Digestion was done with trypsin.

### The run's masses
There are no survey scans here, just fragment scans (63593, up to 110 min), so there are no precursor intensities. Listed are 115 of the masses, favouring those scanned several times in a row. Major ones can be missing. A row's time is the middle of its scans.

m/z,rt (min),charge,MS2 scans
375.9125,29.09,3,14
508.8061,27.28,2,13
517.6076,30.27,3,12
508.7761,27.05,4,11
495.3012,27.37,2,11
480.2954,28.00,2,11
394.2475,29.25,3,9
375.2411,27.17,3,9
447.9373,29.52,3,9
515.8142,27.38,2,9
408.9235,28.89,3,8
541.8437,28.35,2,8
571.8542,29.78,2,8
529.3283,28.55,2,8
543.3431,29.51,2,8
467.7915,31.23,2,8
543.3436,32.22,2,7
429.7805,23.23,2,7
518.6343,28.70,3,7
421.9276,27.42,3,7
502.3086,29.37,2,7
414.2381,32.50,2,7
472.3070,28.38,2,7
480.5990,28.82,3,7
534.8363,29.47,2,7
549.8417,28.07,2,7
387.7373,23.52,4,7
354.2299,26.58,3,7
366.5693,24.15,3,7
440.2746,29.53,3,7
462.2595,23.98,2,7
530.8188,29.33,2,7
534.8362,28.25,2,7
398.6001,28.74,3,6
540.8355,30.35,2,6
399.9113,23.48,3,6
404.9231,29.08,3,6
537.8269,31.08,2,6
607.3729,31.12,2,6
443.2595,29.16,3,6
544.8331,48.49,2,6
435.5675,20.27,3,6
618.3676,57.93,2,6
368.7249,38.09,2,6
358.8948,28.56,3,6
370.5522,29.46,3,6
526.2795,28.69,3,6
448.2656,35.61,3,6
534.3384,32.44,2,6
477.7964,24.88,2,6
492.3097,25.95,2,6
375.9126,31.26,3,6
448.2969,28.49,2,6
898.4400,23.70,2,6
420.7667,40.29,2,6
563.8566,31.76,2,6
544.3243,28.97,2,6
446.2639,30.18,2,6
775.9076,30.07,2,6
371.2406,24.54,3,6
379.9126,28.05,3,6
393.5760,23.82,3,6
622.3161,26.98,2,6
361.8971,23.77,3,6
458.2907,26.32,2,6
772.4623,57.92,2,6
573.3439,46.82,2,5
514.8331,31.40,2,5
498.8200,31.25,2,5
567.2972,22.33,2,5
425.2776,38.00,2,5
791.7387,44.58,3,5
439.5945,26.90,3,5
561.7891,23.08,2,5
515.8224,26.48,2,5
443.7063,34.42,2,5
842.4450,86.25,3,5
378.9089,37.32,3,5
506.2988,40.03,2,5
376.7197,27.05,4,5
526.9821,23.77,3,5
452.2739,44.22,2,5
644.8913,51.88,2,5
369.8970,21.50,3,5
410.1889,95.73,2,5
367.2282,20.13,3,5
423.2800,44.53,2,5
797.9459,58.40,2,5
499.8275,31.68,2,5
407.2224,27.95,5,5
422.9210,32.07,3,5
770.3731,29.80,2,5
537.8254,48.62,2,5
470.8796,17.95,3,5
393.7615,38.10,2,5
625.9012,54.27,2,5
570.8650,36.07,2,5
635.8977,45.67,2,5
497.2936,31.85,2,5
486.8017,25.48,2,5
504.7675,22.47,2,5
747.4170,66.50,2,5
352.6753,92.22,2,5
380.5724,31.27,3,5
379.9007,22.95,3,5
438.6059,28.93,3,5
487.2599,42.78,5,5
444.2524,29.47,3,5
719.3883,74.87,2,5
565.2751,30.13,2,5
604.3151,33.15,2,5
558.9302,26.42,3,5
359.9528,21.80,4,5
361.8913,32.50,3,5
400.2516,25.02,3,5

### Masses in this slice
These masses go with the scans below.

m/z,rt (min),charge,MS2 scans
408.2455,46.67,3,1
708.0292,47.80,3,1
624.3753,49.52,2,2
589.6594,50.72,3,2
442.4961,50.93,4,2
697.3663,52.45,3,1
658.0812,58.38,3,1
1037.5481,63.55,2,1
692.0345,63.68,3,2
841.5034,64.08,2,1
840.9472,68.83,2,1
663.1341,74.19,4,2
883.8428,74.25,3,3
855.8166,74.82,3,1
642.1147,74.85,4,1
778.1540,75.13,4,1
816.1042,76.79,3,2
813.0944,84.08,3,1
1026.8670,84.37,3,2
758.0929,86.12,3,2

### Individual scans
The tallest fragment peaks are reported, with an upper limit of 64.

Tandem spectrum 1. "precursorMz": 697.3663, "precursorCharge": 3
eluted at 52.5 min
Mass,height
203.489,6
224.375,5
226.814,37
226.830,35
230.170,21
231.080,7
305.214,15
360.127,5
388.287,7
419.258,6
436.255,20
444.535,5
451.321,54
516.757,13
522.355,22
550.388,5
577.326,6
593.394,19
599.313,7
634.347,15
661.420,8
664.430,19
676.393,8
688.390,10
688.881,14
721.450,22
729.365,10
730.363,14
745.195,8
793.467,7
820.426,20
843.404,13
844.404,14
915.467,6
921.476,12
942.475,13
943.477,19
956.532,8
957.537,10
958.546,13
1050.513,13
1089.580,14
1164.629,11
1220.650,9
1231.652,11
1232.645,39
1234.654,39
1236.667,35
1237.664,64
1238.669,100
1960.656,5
Interpreted peaks:
mz,ion
451.321,y1
522.355,y2
593.394,y3
664.430,y4
721.450,y5
419.258,b1
577.326,b3
634.347,b4
820.426,b5
921.476,b6
1050.513,b7
305.214,tag ion
Best match: (+304.21)-NASGWTEM(+15.99)TAGAAAK(+304.21)
Estimated confidence: 99%
Also possible: none found

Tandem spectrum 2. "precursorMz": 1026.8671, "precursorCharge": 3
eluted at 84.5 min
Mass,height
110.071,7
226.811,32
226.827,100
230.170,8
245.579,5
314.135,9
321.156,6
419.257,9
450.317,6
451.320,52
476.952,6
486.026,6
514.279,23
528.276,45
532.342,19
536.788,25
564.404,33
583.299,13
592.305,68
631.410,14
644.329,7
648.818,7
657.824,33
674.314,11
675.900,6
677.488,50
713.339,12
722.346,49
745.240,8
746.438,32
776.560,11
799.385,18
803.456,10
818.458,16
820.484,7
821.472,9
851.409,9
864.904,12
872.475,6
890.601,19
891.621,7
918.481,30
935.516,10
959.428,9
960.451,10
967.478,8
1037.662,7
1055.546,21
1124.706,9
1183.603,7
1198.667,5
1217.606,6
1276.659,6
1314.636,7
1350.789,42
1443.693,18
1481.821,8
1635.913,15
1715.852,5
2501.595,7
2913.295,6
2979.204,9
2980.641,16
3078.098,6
Interpreted peaks:
mz,ion
451.320,y1
564.404,y2
677.488,y3
776.560,y4
890.601,y5
1037.662,y6
1124.706,y7
1350.789,y9
675.900,y9^2
1481.821,y10
1635.913,y12
818.458,y12^2
419.257,b1
532.342,b2
631.410,b3
746.438,b4
803.456,b5
918.481,b6
1055.546,b7
528.276,b7^2
1183.603,b8
592.305,b8^2
1314.636,b9
657.824,b9^2
1443.693,b10
722.346,b10^2
799.385,b12^2
864.904,b13^2
583.299,b8-H2O^2
648.818,b9-H2O^2
713.339,b10-H2O^2
314.135,internal-PES
674.314,internal-PESFNV
110.071,imm H
Best match: (+304.21)-NIVDGN(+0.98)HQMEPGMPESFNVLLK(+304.21)
Estimated confidence: 99%
Also possible: none found

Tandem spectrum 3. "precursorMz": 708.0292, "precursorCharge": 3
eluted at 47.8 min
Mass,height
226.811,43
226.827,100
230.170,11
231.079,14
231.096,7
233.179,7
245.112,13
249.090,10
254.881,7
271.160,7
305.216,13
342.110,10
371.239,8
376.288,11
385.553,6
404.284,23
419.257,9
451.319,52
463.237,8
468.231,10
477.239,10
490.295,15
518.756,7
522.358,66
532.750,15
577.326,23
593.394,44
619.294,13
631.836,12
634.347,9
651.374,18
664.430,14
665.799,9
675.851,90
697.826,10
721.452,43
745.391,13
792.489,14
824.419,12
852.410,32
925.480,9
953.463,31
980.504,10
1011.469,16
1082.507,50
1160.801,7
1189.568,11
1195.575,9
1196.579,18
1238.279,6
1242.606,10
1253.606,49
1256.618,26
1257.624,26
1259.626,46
Relative to scan 1, this peptide measures about 31.99 Da heavier. The peaks in common include that scan's b1, b3, b4, y1, y2, y3, y4 and y5. Shifted by that mass: that scan's b5 to 852.410, b6 to 953.463, b7 to 1082.507.
Interpreted peaks:
mz,ion
451.319,y1
522.358,y2
593.394,y3
664.430,y4
721.452,y5
792.489,y6
419.257,b1
490.295,b2
577.326,b3
634.347,b4
852.410,b5
953.463,b6
1082.507,b7
824.419,a5
305.216,tag ion
Best match: (+304.21)-NASGW(+31.99)TEM(+15.99)TAGAAAK(+304.21)
Estimated confidence: 90%
Also possible: none found

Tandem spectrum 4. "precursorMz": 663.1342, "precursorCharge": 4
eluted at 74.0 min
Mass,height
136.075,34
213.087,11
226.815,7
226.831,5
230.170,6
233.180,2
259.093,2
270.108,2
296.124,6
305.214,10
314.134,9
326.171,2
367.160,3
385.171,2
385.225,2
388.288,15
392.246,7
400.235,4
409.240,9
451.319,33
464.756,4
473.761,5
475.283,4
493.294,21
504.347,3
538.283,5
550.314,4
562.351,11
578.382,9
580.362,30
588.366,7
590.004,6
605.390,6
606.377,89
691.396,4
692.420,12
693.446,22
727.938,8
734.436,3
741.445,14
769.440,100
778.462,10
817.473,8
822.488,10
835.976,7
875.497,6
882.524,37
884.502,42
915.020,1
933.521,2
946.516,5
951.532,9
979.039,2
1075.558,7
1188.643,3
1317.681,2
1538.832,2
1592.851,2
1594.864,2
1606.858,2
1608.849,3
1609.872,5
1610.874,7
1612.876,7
Interpreted peaks:
mz,ion
451.319,y1
580.362,y2
693.446,y3
822.488,y4
951.532,y5
692.420,y6^2
727.938,y7^2
778.462,y8^2
835.976,y9^2
884.502,y10^2
590.004,y10^3
392.246,b1
493.294,b2
606.377,b3
769.440,b4
882.524,b5
979.039,b12^2
562.351,y2-H2O
933.521,y5-H2O
875.497,y10-H2O^2
475.283,b2-H2O
588.366,b3-H2O
578.382,a3
741.445,a4
213.087,internal-PD
259.093,internal-EE
296.124,internal-PDT-H2O
314.134,internal-PDT
326.171,internal-LPD
385.171,internal-PDTA
504.347,internal-AK(+304.21)
605.390,internal-TAK(+304.21)
691.396,internal-K(+304.21)EE
734.436,internal-TAK(+304.21)E
817.473,internal-PDTAK(+304.21)
946.516,internal-PDTAK(+304.21)E
136.075,imm Y
305.214,tag ion
Best match: (+304.21)-STLYLPDTAK(+304.21)EELEK(+304.21)
Estimated confidence: 99%
Also possible: none found

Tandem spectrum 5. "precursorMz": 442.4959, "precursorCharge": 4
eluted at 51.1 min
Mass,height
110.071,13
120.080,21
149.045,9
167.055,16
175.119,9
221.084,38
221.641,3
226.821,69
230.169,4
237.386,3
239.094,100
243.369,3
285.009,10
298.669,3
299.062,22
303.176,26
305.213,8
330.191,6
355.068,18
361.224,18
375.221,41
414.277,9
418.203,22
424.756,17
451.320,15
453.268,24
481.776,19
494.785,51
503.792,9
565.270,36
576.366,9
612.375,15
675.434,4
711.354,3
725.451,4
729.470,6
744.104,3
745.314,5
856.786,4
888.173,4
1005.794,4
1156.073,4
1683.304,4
Interpreted peaks:
mz,ion
175.119,y1
303.176,y3
418.203,y4
565.270,y5
221.641,b1^2
612.375,b3
375.221,b4^2
424.756,b5^2
453.268,b6^2
503.792,b7^2
494.785,b7-H2O^2
414.277,a1
110.071,imm H
120.080,imm F
305.213,tag ion
Best match: (+304.21)-HGIHVGTPVFDGAR
Estimated confidence: 99%
Also possible: none found

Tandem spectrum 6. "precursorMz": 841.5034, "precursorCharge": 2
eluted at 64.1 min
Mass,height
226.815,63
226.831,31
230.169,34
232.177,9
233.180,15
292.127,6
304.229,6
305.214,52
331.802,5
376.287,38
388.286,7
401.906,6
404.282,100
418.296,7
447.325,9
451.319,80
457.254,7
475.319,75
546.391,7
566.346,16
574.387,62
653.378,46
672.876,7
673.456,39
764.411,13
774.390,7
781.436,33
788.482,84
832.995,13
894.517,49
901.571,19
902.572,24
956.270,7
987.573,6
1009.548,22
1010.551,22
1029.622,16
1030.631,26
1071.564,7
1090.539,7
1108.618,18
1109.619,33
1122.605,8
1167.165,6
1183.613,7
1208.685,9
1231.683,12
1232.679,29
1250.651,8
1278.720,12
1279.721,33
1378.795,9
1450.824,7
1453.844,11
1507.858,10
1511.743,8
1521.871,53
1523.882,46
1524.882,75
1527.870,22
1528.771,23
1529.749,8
Interpreted peaks:
mz,ion
451.319,y1
566.346,y2
653.378,y3
781.436,y4
894.517,y5
1009.548,y6
1108.618,y7
1278.720,y9
404.282,b1
475.319,b2
574.387,b3
673.456,b4
788.482,b5
901.571,b6
1029.622,b7
1231.683,b9
764.411,y4-NH3
376.287,a1
447.325,a2
546.391,a3
832.995,prec-NH3^2
305.214,tag ion
1010.551,y6 iso1
Best match: (+304.21)-VAVVDIQSDK(+304.21)
Estimated confidence: 99%
Also possible: none found

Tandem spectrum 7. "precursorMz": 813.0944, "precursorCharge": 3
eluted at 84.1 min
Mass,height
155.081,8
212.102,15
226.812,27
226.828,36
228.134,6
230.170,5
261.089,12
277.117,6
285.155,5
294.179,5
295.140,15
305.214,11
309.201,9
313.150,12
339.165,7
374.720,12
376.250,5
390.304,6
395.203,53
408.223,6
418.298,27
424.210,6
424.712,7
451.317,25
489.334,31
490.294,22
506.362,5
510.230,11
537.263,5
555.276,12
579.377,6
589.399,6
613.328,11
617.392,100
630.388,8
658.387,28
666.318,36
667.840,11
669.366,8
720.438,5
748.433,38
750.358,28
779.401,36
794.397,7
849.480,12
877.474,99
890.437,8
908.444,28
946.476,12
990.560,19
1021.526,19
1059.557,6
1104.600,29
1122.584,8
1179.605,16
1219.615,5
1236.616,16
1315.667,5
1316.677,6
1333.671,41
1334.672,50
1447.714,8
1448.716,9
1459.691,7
Interpreted peaks:
mz,ion
395.203,y3
510.230,y4
666.318,y6
779.401,y7
908.444,y8
1021.526,y9
1122.584,y10
1179.605,y11
1236.616,y12
1333.671,y13
1447.714,y14
418.298,b1
489.334,b2
617.392,b3
748.433,b4
877.474,b5
990.560,b6
1104.600,b7
890.437,y8-H2O
1315.667,y13-H2O
390.304,a1
589.399,a3
720.438,a4
849.480,a5
155.081,internal-PG
212.102,internal-NP
228.134,internal-IN
261.089,internal-ME
313.150,internal-PGGT
555.276,internal-PGGTLE
305.214,tag ion
1316.677,y13-H2O iso1
1334.672,y13 iso1
1448.716,y14 iso1
Best match: (+304.21)-LAQMEINPGGTLELGVDYGR
Estimated confidence: 99%
Also possible: none found

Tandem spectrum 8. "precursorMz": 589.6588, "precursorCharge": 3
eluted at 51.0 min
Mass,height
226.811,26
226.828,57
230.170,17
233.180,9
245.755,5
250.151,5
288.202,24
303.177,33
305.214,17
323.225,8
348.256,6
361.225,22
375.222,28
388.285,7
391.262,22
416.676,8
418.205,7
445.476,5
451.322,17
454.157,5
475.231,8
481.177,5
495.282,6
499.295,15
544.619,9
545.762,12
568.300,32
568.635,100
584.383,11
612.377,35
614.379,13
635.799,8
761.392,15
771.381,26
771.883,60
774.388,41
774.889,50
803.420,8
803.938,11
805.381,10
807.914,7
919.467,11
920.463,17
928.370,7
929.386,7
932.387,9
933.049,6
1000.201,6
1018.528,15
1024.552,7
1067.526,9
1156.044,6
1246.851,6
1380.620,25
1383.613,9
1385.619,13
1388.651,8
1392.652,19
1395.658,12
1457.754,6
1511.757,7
Same neutral mass as scan 5, at another charge and at about the same time. Shared peaks include scan 5's b3, b4^2, y3 and y4.
Interpreted peaks:
mz,ion
303.177,y3
418.205,y4
761.392,y7
919.467,y9
1018.528,y10
499.295,b2
250.151,b2^2
612.377,b3
375.222,b4^2
584.383,a3
305.214,tag ion
Best match: (+304.21)-HGIHVGTPVFDGAR
Estimated confidence: 99%
Also possible: none found

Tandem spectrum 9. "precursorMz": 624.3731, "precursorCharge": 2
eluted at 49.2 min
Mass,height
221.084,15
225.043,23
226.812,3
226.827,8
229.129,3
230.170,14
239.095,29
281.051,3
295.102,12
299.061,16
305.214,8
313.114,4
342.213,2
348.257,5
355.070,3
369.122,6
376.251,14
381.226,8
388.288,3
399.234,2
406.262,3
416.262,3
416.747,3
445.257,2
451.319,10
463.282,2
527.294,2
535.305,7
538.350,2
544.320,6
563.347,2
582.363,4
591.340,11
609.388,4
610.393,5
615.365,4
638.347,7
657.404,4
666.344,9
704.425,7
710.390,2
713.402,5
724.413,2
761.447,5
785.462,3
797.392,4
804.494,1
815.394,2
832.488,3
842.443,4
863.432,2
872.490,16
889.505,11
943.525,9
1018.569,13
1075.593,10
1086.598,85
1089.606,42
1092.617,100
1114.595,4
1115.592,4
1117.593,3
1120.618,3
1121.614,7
Interpreted peaks:
mz,ion
416.262,y4
544.320,y6
657.404,y7
785.462,y8
872.490,y9
376.251,b1
463.282,b2
591.340,b3
704.425,b4
761.447,b5
832.488,b6
889.505,b7
229.129,y2-NH3
342.213,y3-NH3
399.234,y4-NH3
527.294,y6-NH3
348.257,a1
563.347,a3
804.494,a6
615.365,prec-H2O^2
305.214,tag ion
Best match: (+304.21)-ASQLGAGLAR
Estimated confidence: 99%
Also possible: none found

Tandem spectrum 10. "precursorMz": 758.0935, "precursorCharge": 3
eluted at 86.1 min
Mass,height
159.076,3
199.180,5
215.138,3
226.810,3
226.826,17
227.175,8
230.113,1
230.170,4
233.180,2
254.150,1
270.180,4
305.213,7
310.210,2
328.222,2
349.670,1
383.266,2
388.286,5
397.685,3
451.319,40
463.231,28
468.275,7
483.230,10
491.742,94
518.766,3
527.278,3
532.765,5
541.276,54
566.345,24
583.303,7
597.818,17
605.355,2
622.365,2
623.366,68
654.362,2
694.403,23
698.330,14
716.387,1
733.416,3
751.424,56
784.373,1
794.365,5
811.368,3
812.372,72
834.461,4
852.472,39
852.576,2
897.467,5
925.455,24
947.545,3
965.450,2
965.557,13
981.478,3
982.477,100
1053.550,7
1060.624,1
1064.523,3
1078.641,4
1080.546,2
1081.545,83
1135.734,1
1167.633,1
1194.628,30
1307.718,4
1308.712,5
Interpreted peaks:
mz,ion
451.319,y1
566.345,y2
623.366,y3
694.403,y4
751.424,y5
852.472,y6
965.557,y7
1078.641,y8
468.275,b1
583.303,b2
698.330,b3
812.372,b4
925.455,b5
982.477,b6
1081.545,b7
1194.628,b8
1307.718,b9
605.355,y3-H2O
733.416,y5-H2O
834.461,y6-H2O
947.545,y7-H2O
1060.624,y8-H2O
794.365,b4-H2O
965.450,b6-NH3
1064.523,b7-NH3
784.373,a4
1053.550,a7
159.076,internal-TG
199.180,internal-II-CO
215.138,internal-LT
227.175,internal-II
230.113,internal-TGA
270.180,internal-IGV
310.210,internal-ILT-H2O
328.222,internal-ILT
383.266,internal-IGVI
305.213,tag ion
1308.712,b9 iso1
Best match: (+304.21)-YDDNIGVIILTGAGDK(+304.21)
Estimated confidence: 99%
Also possible: none found

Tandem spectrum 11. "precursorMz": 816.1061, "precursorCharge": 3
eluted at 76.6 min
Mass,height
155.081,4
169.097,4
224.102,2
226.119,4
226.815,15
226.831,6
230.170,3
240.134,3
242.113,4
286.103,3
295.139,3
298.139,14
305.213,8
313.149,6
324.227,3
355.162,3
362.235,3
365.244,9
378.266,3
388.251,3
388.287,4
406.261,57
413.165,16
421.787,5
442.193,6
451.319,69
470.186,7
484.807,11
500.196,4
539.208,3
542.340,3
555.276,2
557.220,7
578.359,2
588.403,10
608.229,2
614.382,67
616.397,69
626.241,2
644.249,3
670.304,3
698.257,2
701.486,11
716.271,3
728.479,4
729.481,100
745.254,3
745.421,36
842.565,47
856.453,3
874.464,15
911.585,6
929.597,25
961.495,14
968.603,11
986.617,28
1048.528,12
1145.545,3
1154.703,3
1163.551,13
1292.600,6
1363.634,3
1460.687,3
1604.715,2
Interpreted peaks:
mz,ion
451.319,y1
614.382,y2
745.421,y3
874.464,y4
961.495,y5
1048.528,y6
1163.551,y7
1292.600,y8
1363.634,y9
1460.687,y10
406.261,b1
616.397,b3
729.481,b4
842.565,b5
929.597,b6
986.617,b7
1154.703,b9
856.453,y4-H2O
1145.545,y7-H2O
911.585,b6-H2O
968.603,b7-H2O
378.266,a1
588.403,a3
701.486,a4
155.081,internal-GP
169.097,internal-PA
224.102,internal-SGP-H2O
226.119,internal-GPA
242.113,internal-SGP
298.139,internal-PAE
313.149,internal-SGPA
324.227,internal-PLI
355.162,internal-GPAE
413.165,internal-PAED
500.196,internal-PAEDS
305.213,tag ion
Best match: (+304.21)-TPLIISGPAEDSSEMYK(+304.21)
Estimated confidence: 99%
Also possible: none found

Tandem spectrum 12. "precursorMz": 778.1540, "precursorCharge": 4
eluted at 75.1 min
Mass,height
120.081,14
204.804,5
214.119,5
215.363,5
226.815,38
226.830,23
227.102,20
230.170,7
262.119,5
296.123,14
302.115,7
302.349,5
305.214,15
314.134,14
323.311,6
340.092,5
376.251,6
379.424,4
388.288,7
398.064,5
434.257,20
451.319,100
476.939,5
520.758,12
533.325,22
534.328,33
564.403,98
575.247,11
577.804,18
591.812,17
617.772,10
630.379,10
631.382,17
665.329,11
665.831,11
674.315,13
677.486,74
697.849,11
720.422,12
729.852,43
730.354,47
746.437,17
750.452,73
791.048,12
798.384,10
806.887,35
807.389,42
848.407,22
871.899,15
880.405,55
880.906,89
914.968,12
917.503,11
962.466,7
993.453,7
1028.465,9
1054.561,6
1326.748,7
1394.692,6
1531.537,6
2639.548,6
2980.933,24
Relative to scan 2, this peptide measures about 31.01 Da heavier. The peaks in common include scan 2's b4, y1, y2 and y3. Shifted by that mass, divided by the ion's charge: scan 2's b13^2 to 880.405.
Interpreted peaks:
mz,ion
451.319,y1
564.403,y2
677.486,y3
746.437,b4
917.503,b6
1054.561,b7
591.812,b8^2
665.329,b9^2
729.852,b10^2
806.887,b12^2
880.405,b13^2
993.453,b15^2
1394.692,b10-CH4SO
871.899,b13-NH3^2
1028.465,b16-NH3^2
214.119,internal-NV
227.102,internal-EP
262.119,internal-FN
296.123,internal-PES-H2O
302.115,internal-PGM(+15.99)
314.134,internal-PES
575.247,internal-PESFN
674.315,internal-PESFNV
120.081,imm F
305.214,tag ion
665.831,b9^2 iso1
730.354,b10^2 iso1
807.389,b12^2 iso1
880.906,b13^2 iso1
Best match: (+304.21)-NIVDGNHQM(+15.99)EPGM(+15.99)PESFNVLLK(+304.21)
Estimated confidence: 99%
Also possible: none found

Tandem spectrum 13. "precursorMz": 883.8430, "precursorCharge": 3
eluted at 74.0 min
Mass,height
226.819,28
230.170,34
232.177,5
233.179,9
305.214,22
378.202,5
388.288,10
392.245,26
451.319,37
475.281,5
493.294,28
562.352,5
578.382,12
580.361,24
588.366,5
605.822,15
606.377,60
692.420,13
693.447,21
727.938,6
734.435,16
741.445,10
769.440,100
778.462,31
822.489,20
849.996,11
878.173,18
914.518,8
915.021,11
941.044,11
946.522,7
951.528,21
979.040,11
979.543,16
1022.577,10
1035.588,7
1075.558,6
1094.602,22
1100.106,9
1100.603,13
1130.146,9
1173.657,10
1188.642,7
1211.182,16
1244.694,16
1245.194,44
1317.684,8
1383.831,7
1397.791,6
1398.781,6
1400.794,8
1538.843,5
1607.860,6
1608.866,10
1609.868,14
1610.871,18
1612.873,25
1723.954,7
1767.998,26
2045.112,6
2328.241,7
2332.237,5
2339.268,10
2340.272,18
The same neutral mass as scan 4, in a different charge state and at about the same time. Shared peaks include that scan's y1, y2, y3, y4, y5, y6^2, y7^2 and y8^2.
Interpreted peaks:
mz,ion
451.319,y1
580.361,y2
693.447,y3
822.489,y4
951.528,y5
1383.831,y6
692.420,y6^2
727.938,y7^2
778.462,y8^2
1767.998,y10
941.044,y11^2
1022.577,y12^2
392.245,b1
493.294,b2
606.377,b3
769.440,b4
1094.602,b7
849.996,b10^2
914.518,b11^2
979.040,b12^2
1035.588,b13^2
1100.106,b14^2
562.352,y2-H2O
475.281,b2-H2O
588.366,b3-H2O
578.382,a3
741.445,a4
878.173,prec-NH3^3
378.202,internal-TLY
734.435,internal-TAK(+304.21)E
946.522,internal-PDTAK(+304.21)E
305.214,tag ion
915.021,b11^2 iso1
979.543,b12^2 iso1
1100.603,b14^2 iso1
Best match: (+304.21)-STLYLPDTAK(+304.21)EELEK(+304.21)
Estimated confidence: 99%
Also possible: none found

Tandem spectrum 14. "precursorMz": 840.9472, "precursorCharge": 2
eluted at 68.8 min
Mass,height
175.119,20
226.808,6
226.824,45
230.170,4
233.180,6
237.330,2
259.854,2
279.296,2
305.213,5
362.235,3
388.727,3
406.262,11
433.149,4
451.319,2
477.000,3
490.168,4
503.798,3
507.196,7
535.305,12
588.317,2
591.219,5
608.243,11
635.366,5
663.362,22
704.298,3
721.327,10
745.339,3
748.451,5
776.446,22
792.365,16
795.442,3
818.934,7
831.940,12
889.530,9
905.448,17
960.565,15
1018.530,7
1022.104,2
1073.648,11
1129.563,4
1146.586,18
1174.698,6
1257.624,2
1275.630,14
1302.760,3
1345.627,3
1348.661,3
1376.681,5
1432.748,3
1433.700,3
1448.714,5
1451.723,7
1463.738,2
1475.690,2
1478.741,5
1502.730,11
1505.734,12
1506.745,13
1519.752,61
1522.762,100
Interpreted peaks:
mz,ion
175.119,y1
905.448,y8
1018.530,y9
1146.586,y10
1275.630,y11
406.262,b1
535.305,b2
663.362,b3
776.446,b4
1129.563,y10-NH3
1257.624,y11-H2O
635.366,a3
748.451,a4
831.940,prec-H2O^2
305.213,tag ion
Best match: (+304.21)-TEQIAR(+0.98)AQTDSR
Estimated confidence: 30%
Also possible: another sequence or form - 70%

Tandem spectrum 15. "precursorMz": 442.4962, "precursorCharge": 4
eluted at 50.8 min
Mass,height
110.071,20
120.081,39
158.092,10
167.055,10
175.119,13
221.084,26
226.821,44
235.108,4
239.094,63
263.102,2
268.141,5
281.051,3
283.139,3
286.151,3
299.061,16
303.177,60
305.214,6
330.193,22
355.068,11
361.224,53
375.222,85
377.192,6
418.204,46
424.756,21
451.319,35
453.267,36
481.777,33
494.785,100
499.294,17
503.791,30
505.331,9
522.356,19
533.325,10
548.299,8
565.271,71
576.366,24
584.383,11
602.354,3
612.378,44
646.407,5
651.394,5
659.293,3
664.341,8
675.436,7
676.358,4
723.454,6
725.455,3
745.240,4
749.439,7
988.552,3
The same neutral mass as scan 8, in a different charge state and at about the same time. Recurring here: that scan's b2, b3, b4^2, y3 and y4.
Interpreted peaks:
mz,ion
175.119,y1
303.177,y3
418.204,y4
565.271,y5
283.139,y5^2
664.341,y6
499.294,b2
612.378,b3
749.439,b4
375.222,b4^2
424.756,b5^2
453.267,b6^2
503.791,b7^2
158.092,y1-NH3
286.151,y3-NH3
494.785,b7-H2O^2
584.383,a3
235.108,internal-FD-CO
263.102,internal-FD
110.071,imm H
120.081,imm F
305.214,tag ion
Best match: (+304.21)-HGIHVGTPVFDGAR
Estimated confidence: 99%
Also possible: none found

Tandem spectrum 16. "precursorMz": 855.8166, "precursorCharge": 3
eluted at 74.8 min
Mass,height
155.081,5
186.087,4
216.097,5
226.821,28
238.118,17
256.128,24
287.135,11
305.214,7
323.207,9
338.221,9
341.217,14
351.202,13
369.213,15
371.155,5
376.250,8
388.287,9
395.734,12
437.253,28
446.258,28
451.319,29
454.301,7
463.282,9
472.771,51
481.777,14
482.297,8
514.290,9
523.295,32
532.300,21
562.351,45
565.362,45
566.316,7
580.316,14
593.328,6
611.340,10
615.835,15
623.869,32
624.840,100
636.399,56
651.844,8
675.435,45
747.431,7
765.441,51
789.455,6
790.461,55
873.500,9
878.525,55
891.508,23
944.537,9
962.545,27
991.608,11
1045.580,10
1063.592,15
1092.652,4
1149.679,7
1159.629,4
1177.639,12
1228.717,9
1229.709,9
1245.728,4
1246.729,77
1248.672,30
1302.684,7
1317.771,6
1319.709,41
Interpreted peaks:
mz,ion
451.319,y1
565.362,y2
636.399,y3
765.441,y4
878.525,y5
991.608,y6
1092.652,y7
1149.679,y8
1246.729,y9
623.869,y9^2
1317.771,y10
376.250,b1
463.282,b2
562.351,b3
675.435,b4
790.461,b5
891.508,b6
962.545,b7
1063.592,b8
1177.639,b9
1248.672,b10
1319.709,b11
747.431,y4-H2O
1228.717,y9-H2O
1229.709,y9-NH3
873.500,b6-H2O
944.537,b7-H2O
1045.580,b8-H2O
1159.629,b9-H2O
1302.684,b11-NH3
155.081,internal-PG
186.087,internal-NA
216.097,internal-TN
238.118,internal-PGT-H2O
256.128,internal-PGT
287.135,internal-ATN
369.213,internal-PGTI
482.297,internal-PGTIL
611.340,internal-PGTILE
305.214,tag ion
Best match: (+304.21)-ASVIDTATNAAPGTILEANK(+304.21)
Estimated confidence: 99%
Also possible: none found

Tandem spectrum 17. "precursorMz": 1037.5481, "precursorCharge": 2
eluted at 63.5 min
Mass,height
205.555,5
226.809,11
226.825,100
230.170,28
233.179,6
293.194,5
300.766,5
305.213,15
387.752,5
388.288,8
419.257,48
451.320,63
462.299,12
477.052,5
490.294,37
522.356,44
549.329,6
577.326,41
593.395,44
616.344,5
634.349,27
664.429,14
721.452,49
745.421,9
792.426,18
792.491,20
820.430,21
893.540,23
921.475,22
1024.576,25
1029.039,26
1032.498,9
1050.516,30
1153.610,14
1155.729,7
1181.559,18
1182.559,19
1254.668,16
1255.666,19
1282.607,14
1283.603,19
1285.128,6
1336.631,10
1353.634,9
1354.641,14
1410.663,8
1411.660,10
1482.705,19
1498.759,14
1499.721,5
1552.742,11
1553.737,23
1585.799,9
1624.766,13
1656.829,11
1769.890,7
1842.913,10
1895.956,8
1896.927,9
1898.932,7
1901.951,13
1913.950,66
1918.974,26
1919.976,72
Against scan 1, this peptide measures about 16.00 Da lighter. Recurring here: scan 1's b5, b6, b7, y1, y2, y3, y4 and y5.
Interpreted peaks:
mz,ion
451.320,y1
522.356,y2
593.395,y3
664.429,y4
721.452,y5
792.491,y6
893.540,y7
1024.576,y8
1153.610,y9
1254.668,y10
419.257,b1
490.294,b2
577.326,b3
634.349,b4
820.430,b5
921.475,b6
1050.516,b7
1181.559,b8
1282.607,b9
1353.634,b10
1410.663,b11
1552.742,b13
1032.498,b7-H2O
462.299,a2
549.329,a3
792.426,a5
1029.039,prec-NH3^2
305.213,tag ion
1182.559,b8 iso1
1255.666,y10 iso1
1283.603,b9 iso1
1354.641,b10 iso1
1411.660,b11 iso1
Best match: (+304.21)-NASGWTEMTAGAAAK(+304.21)
Estimated confidence: 99%
Also possible: none found

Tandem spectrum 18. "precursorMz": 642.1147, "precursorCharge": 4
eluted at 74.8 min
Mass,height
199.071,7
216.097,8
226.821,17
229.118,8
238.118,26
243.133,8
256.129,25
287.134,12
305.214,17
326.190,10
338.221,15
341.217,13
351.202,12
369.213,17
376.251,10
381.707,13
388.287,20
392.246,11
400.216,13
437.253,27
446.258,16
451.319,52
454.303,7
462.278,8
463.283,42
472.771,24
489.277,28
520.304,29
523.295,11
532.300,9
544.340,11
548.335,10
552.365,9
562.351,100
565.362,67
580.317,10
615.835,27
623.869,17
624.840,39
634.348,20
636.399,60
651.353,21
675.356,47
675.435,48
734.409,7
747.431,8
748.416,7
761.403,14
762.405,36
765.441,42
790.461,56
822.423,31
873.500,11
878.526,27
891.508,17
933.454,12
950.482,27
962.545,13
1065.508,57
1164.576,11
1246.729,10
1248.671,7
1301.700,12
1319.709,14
The same neutral mass as scan 16, at another charge and at about the same time. Recurring here: that scan's b11, y1, y2, y3, y4, y5, y9 and y9^2.
Interpreted peaks:
mz,ion
451.319,y1
565.362,y2
636.399,y3
765.441,y4
878.526,y5
1246.729,y9
623.869,y9^2
376.251,b1
463.283,b2
562.351,b3
675.435,b4
790.461,b5
891.508,b6
962.545,b7
1248.671,b10
1319.709,b11
548.335,y2-NH3
747.431,y4-H2O
748.416,y4-NH3
544.340,b3-H2O
873.500,b6-H2O
1301.700,b11-H2O
216.097,internal-TN
229.118,internal-ID
238.118,internal-PGT-H2O
243.133,internal-LE
256.129,internal-PGT
287.134,internal-ATN
369.213,internal-PGTI
305.214,tag ion
Best match: (+304.21)-ASVIDTATNAAPGTILEANK(+304.21)
Estimated confidence: 99%
Also possible: none found
Further peaks fit a co-eluting peptide: (+304.21)-SAGNQVDQFWSNIR (3+), giving y4 489.277, b3 520.304, b4 634.348, y5 675.356, b5 762.405, y6 822.423, y7 950.482, y8 1065.508, y9 1164.576

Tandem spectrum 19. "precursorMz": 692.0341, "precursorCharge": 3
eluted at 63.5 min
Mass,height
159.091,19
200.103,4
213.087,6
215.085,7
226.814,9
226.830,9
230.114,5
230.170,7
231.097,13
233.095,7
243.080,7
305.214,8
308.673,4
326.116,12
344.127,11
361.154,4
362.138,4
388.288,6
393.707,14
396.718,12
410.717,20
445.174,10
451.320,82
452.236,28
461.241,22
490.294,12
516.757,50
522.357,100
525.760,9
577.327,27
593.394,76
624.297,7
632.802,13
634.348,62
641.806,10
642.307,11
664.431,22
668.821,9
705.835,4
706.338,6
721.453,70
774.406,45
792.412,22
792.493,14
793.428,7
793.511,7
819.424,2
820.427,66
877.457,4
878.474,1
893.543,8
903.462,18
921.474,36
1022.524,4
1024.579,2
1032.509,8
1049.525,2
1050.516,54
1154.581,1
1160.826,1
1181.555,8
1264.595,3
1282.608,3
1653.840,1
The same neutral mass as scan 17, at another charge and at about the same time. Recurring here: scan 17's y1, y2, y3, y4, y5, y6, y7 and y8.
Interpreted peaks:
mz,ion
451.320,y1
522.357,y2
593.394,y3
664.431,y4
721.453,y5
792.493,y6
893.543,y7
1024.579,y8
490.294,b2
577.327,b3
634.348,b4
820.427,b5
921.474,b6
1050.516,b7
1181.555,b8
1282.608,b9
819.424,y14-H2O^2
903.462,b6-H2O
1032.509,b7-H2O
1264.595,b9-H2O
1022.524,a7
200.103,internal-AGA
213.087,internal-TE-H2O
215.085,internal-MT-H2O
230.114,internal-TAG
231.097,internal-TE
233.095,internal-MT
344.127,internal-TEM-H2O
361.154,internal-MTAG
362.138,internal-TEM
159.091,imm W
305.214,tag ion
Best match: (+304.21)-NASGWTEMTAGAAAK(+304.21)
Estimated confidence: 99%
Also possible: none found

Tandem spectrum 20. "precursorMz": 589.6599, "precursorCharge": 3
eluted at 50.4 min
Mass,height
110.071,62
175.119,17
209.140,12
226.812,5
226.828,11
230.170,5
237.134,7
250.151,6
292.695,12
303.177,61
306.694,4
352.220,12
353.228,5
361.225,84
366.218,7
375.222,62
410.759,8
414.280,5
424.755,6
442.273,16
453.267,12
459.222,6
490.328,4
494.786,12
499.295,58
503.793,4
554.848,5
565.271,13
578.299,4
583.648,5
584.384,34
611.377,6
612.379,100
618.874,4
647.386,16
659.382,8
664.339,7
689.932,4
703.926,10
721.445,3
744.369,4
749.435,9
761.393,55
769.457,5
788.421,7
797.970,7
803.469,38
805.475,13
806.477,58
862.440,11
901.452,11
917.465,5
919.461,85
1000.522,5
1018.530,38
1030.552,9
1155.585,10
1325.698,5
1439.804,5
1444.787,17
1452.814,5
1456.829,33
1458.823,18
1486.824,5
The same neutral mass as scan 15, in a different charge state and at about the same time. The peaks in common include that scan's b4^2, b5^2, b6^2, b7^2, y1, y3, y5 and y6.
Interpreted peaks:
mz,ion
175.119,y1
303.177,y3
565.271,y5
664.339,y6
761.393,y7
862.440,y8
919.461,y9
1018.530,y10
1155.585,y11
578.299,y11^2
1325.698,y13
442.273,b1
499.295,b2
250.151,b2^2
612.379,b3
306.694,b3^2
749.435,b4
375.222,b4^2
424.755,b5^2
453.267,b6^2
503.793,b7^2
744.369,y7-NH3
901.452,y9-H2O
1000.522,y10-H2O
366.218,b4-H2O^2
494.786,b7-H2O^2
414.280,a1
584.384,a3
721.445,a4
209.140,internal-HV-CO
237.134,internal-HV
459.222,internal-PVFD
110.071,imm H
Best match: (+304.21)-HGIHVGTPVFDGAR
Estimated confidence: 99%
Also possible: none found
Further peaks fit a co-eluting peptide: (+304.21)-K(+304.21)LEEQGLVSR (3+), giving y6 659.382, y7 788.421, y8 917.465, y9 1030.552

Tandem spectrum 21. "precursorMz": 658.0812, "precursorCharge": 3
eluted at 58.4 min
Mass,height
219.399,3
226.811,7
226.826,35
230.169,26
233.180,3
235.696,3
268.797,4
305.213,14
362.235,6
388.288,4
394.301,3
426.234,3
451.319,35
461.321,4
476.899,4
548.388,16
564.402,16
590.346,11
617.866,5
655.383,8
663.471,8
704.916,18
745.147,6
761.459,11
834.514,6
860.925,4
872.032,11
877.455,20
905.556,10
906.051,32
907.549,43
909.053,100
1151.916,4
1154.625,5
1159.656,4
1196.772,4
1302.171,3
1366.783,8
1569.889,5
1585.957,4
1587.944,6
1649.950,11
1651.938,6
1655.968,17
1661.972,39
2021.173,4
Interpreted peaks:
mz,ion
451.319,y1
564.402,y2
663.471,y3
548.388,y4^2
362.235,b1
590.346,b3
877.455,b6
655.383,b7^2
704.916,b8^2
761.459,b9^2
305.213,tag ion
Best match: (+304.21)-GVETADK(+304.21)VLK(+304.21)
Estimated confidence: 99%
Also possible: none found

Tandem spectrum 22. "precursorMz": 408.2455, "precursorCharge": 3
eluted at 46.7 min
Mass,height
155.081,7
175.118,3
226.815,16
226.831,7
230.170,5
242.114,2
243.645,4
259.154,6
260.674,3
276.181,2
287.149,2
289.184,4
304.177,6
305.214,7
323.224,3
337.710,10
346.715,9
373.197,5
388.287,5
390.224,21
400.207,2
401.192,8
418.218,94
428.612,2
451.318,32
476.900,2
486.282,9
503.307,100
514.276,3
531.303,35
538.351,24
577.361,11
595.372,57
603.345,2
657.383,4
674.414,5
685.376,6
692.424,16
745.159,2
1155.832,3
Interpreted peaks:
mz,ion
451.318,y1
538.351,y2
595.372,y3
692.424,y4
346.715,y4^2
304.177,b2
418.218,b3
531.303,b4
685.376,b6
260.674,y2-H2O^2
577.361,y3-H2O
289.184,y3-H2O^2
674.414,y4-H2O
337.710,y4-H2O^2
287.149,b2-NH3
400.207,b3-H2O
401.192,b3-NH3
514.276,b4-NH3
276.181,a2
390.224,a3
503.307,a4
657.383,a6
155.081,internal-PG
242.114,internal-PGS
305.214,tag ion
Best match: RFNIPGSK(+304.21)
Estimated confidence: 99%
Also possible: none found

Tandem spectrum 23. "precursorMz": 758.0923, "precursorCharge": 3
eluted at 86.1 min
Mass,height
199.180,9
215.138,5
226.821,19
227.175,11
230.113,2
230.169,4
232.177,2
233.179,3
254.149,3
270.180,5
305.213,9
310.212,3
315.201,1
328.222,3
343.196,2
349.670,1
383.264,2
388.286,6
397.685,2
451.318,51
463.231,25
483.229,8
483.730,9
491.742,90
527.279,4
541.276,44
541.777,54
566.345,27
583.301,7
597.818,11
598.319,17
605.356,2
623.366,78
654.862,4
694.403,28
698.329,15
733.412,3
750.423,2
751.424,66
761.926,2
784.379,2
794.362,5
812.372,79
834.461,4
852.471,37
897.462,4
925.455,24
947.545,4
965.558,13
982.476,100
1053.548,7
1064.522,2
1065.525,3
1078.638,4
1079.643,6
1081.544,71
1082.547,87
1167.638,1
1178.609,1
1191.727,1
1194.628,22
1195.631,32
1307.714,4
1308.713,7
The same precursor as scan 10 and at about the same time. Shared peaks include scan 10's y1, y2, y3, y4, y5, y6, y7 and y8.
Interpreted peaks:
mz,ion
451.318,y1
566.345,y2
623.366,y3
694.403,y4
751.424,y5
852.471,y6
965.558,y7
1078.638,y8
1191.727,y9
583.301,b2
698.329,b3
812.372,b4
925.455,b5
982.476,b6
1081.544,b7
1194.628,b8
1307.714,b9
605.356,y3-H2O
733.412,y5-H2O
834.461,y6-H2O
947.545,y7-H2O
794.362,b4-H2O
1064.522,b7-NH3
784.379,a4
897.462,a5
1053.548,a7
199.180,internal-II-CO
215.138,internal-LT
227.175,internal-II
230.113,internal-TGA
270.180,internal-IGV
310.212,internal-ILT-H2O
328.222,internal-ILT
343.196,internal-LTGA
383.264,internal-IGVI
305.213,tag ion
1079.643,y8 iso1
1082.547,b7 iso1
1195.631,b8 iso1
Best match: (+304.21)-YDDNIGVIILTGAGDK(+304.21)
Estimated confidence: 99%
Also possible: none found

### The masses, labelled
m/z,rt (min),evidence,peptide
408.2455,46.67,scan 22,RFNIPGSK(+304.21)
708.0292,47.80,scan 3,(+304.21)-NASGW(+31.99)TEM(+15.99)TAGAAAK(+304.21)
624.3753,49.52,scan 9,(+304.21)-ASQLGAGLAR
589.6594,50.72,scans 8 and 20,(+304.21)-HGIHVGTPVFDGAR
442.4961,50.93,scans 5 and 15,(+304.21)-HGIHVGTPVFDGAR
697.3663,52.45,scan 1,(+304.21)-NASGWTEM(+15.99)TAGAAAK(+304.21)
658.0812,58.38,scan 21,(+304.21)-GVETADK(+304.21)VLK(+304.21)
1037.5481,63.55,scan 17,(+304.21)-NASGWTEMTAGAAAK(+304.21)
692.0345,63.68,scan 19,(+304.21)-NASGWTEMTAGAAAK(+304.21)
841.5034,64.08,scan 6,(+304.21)-VAVVDIQSDK(+304.21)
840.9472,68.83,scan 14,(+304.21)-TEQIAR(+0.98)AQTDSR (only a guess)
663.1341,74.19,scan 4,(+304.21)-STLYLPDTAK(+304.21)EELEK(+304.21)
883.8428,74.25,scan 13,(+304.21)-STLYLPDTAK(+304.21)EELEK(+304.21)
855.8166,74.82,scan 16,(+304.21)-ASVIDTATNAAPGTILEANK(+304.21)
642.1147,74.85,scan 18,(+304.21)-ASVIDTATNAAPGTILEANK(+304.21)
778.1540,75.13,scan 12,(+304.21)-NIVDGNHQM(+15.99)EPGM(+15.99)PESFNVLLK(+304.21)
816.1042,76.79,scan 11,(+304.21)-TPLIISGPAEDSSEMYK(+304.21)
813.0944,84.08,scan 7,(+304.21)-LAQMEINPGGTLELGVDYGR
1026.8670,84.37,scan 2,(+304.21)-NIVDGN(+0.98)HQMEPGMPESFNVLLK(+304.21)
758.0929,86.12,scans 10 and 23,(+304.21)-YDDNIGVIILTGAGDK(+304.21)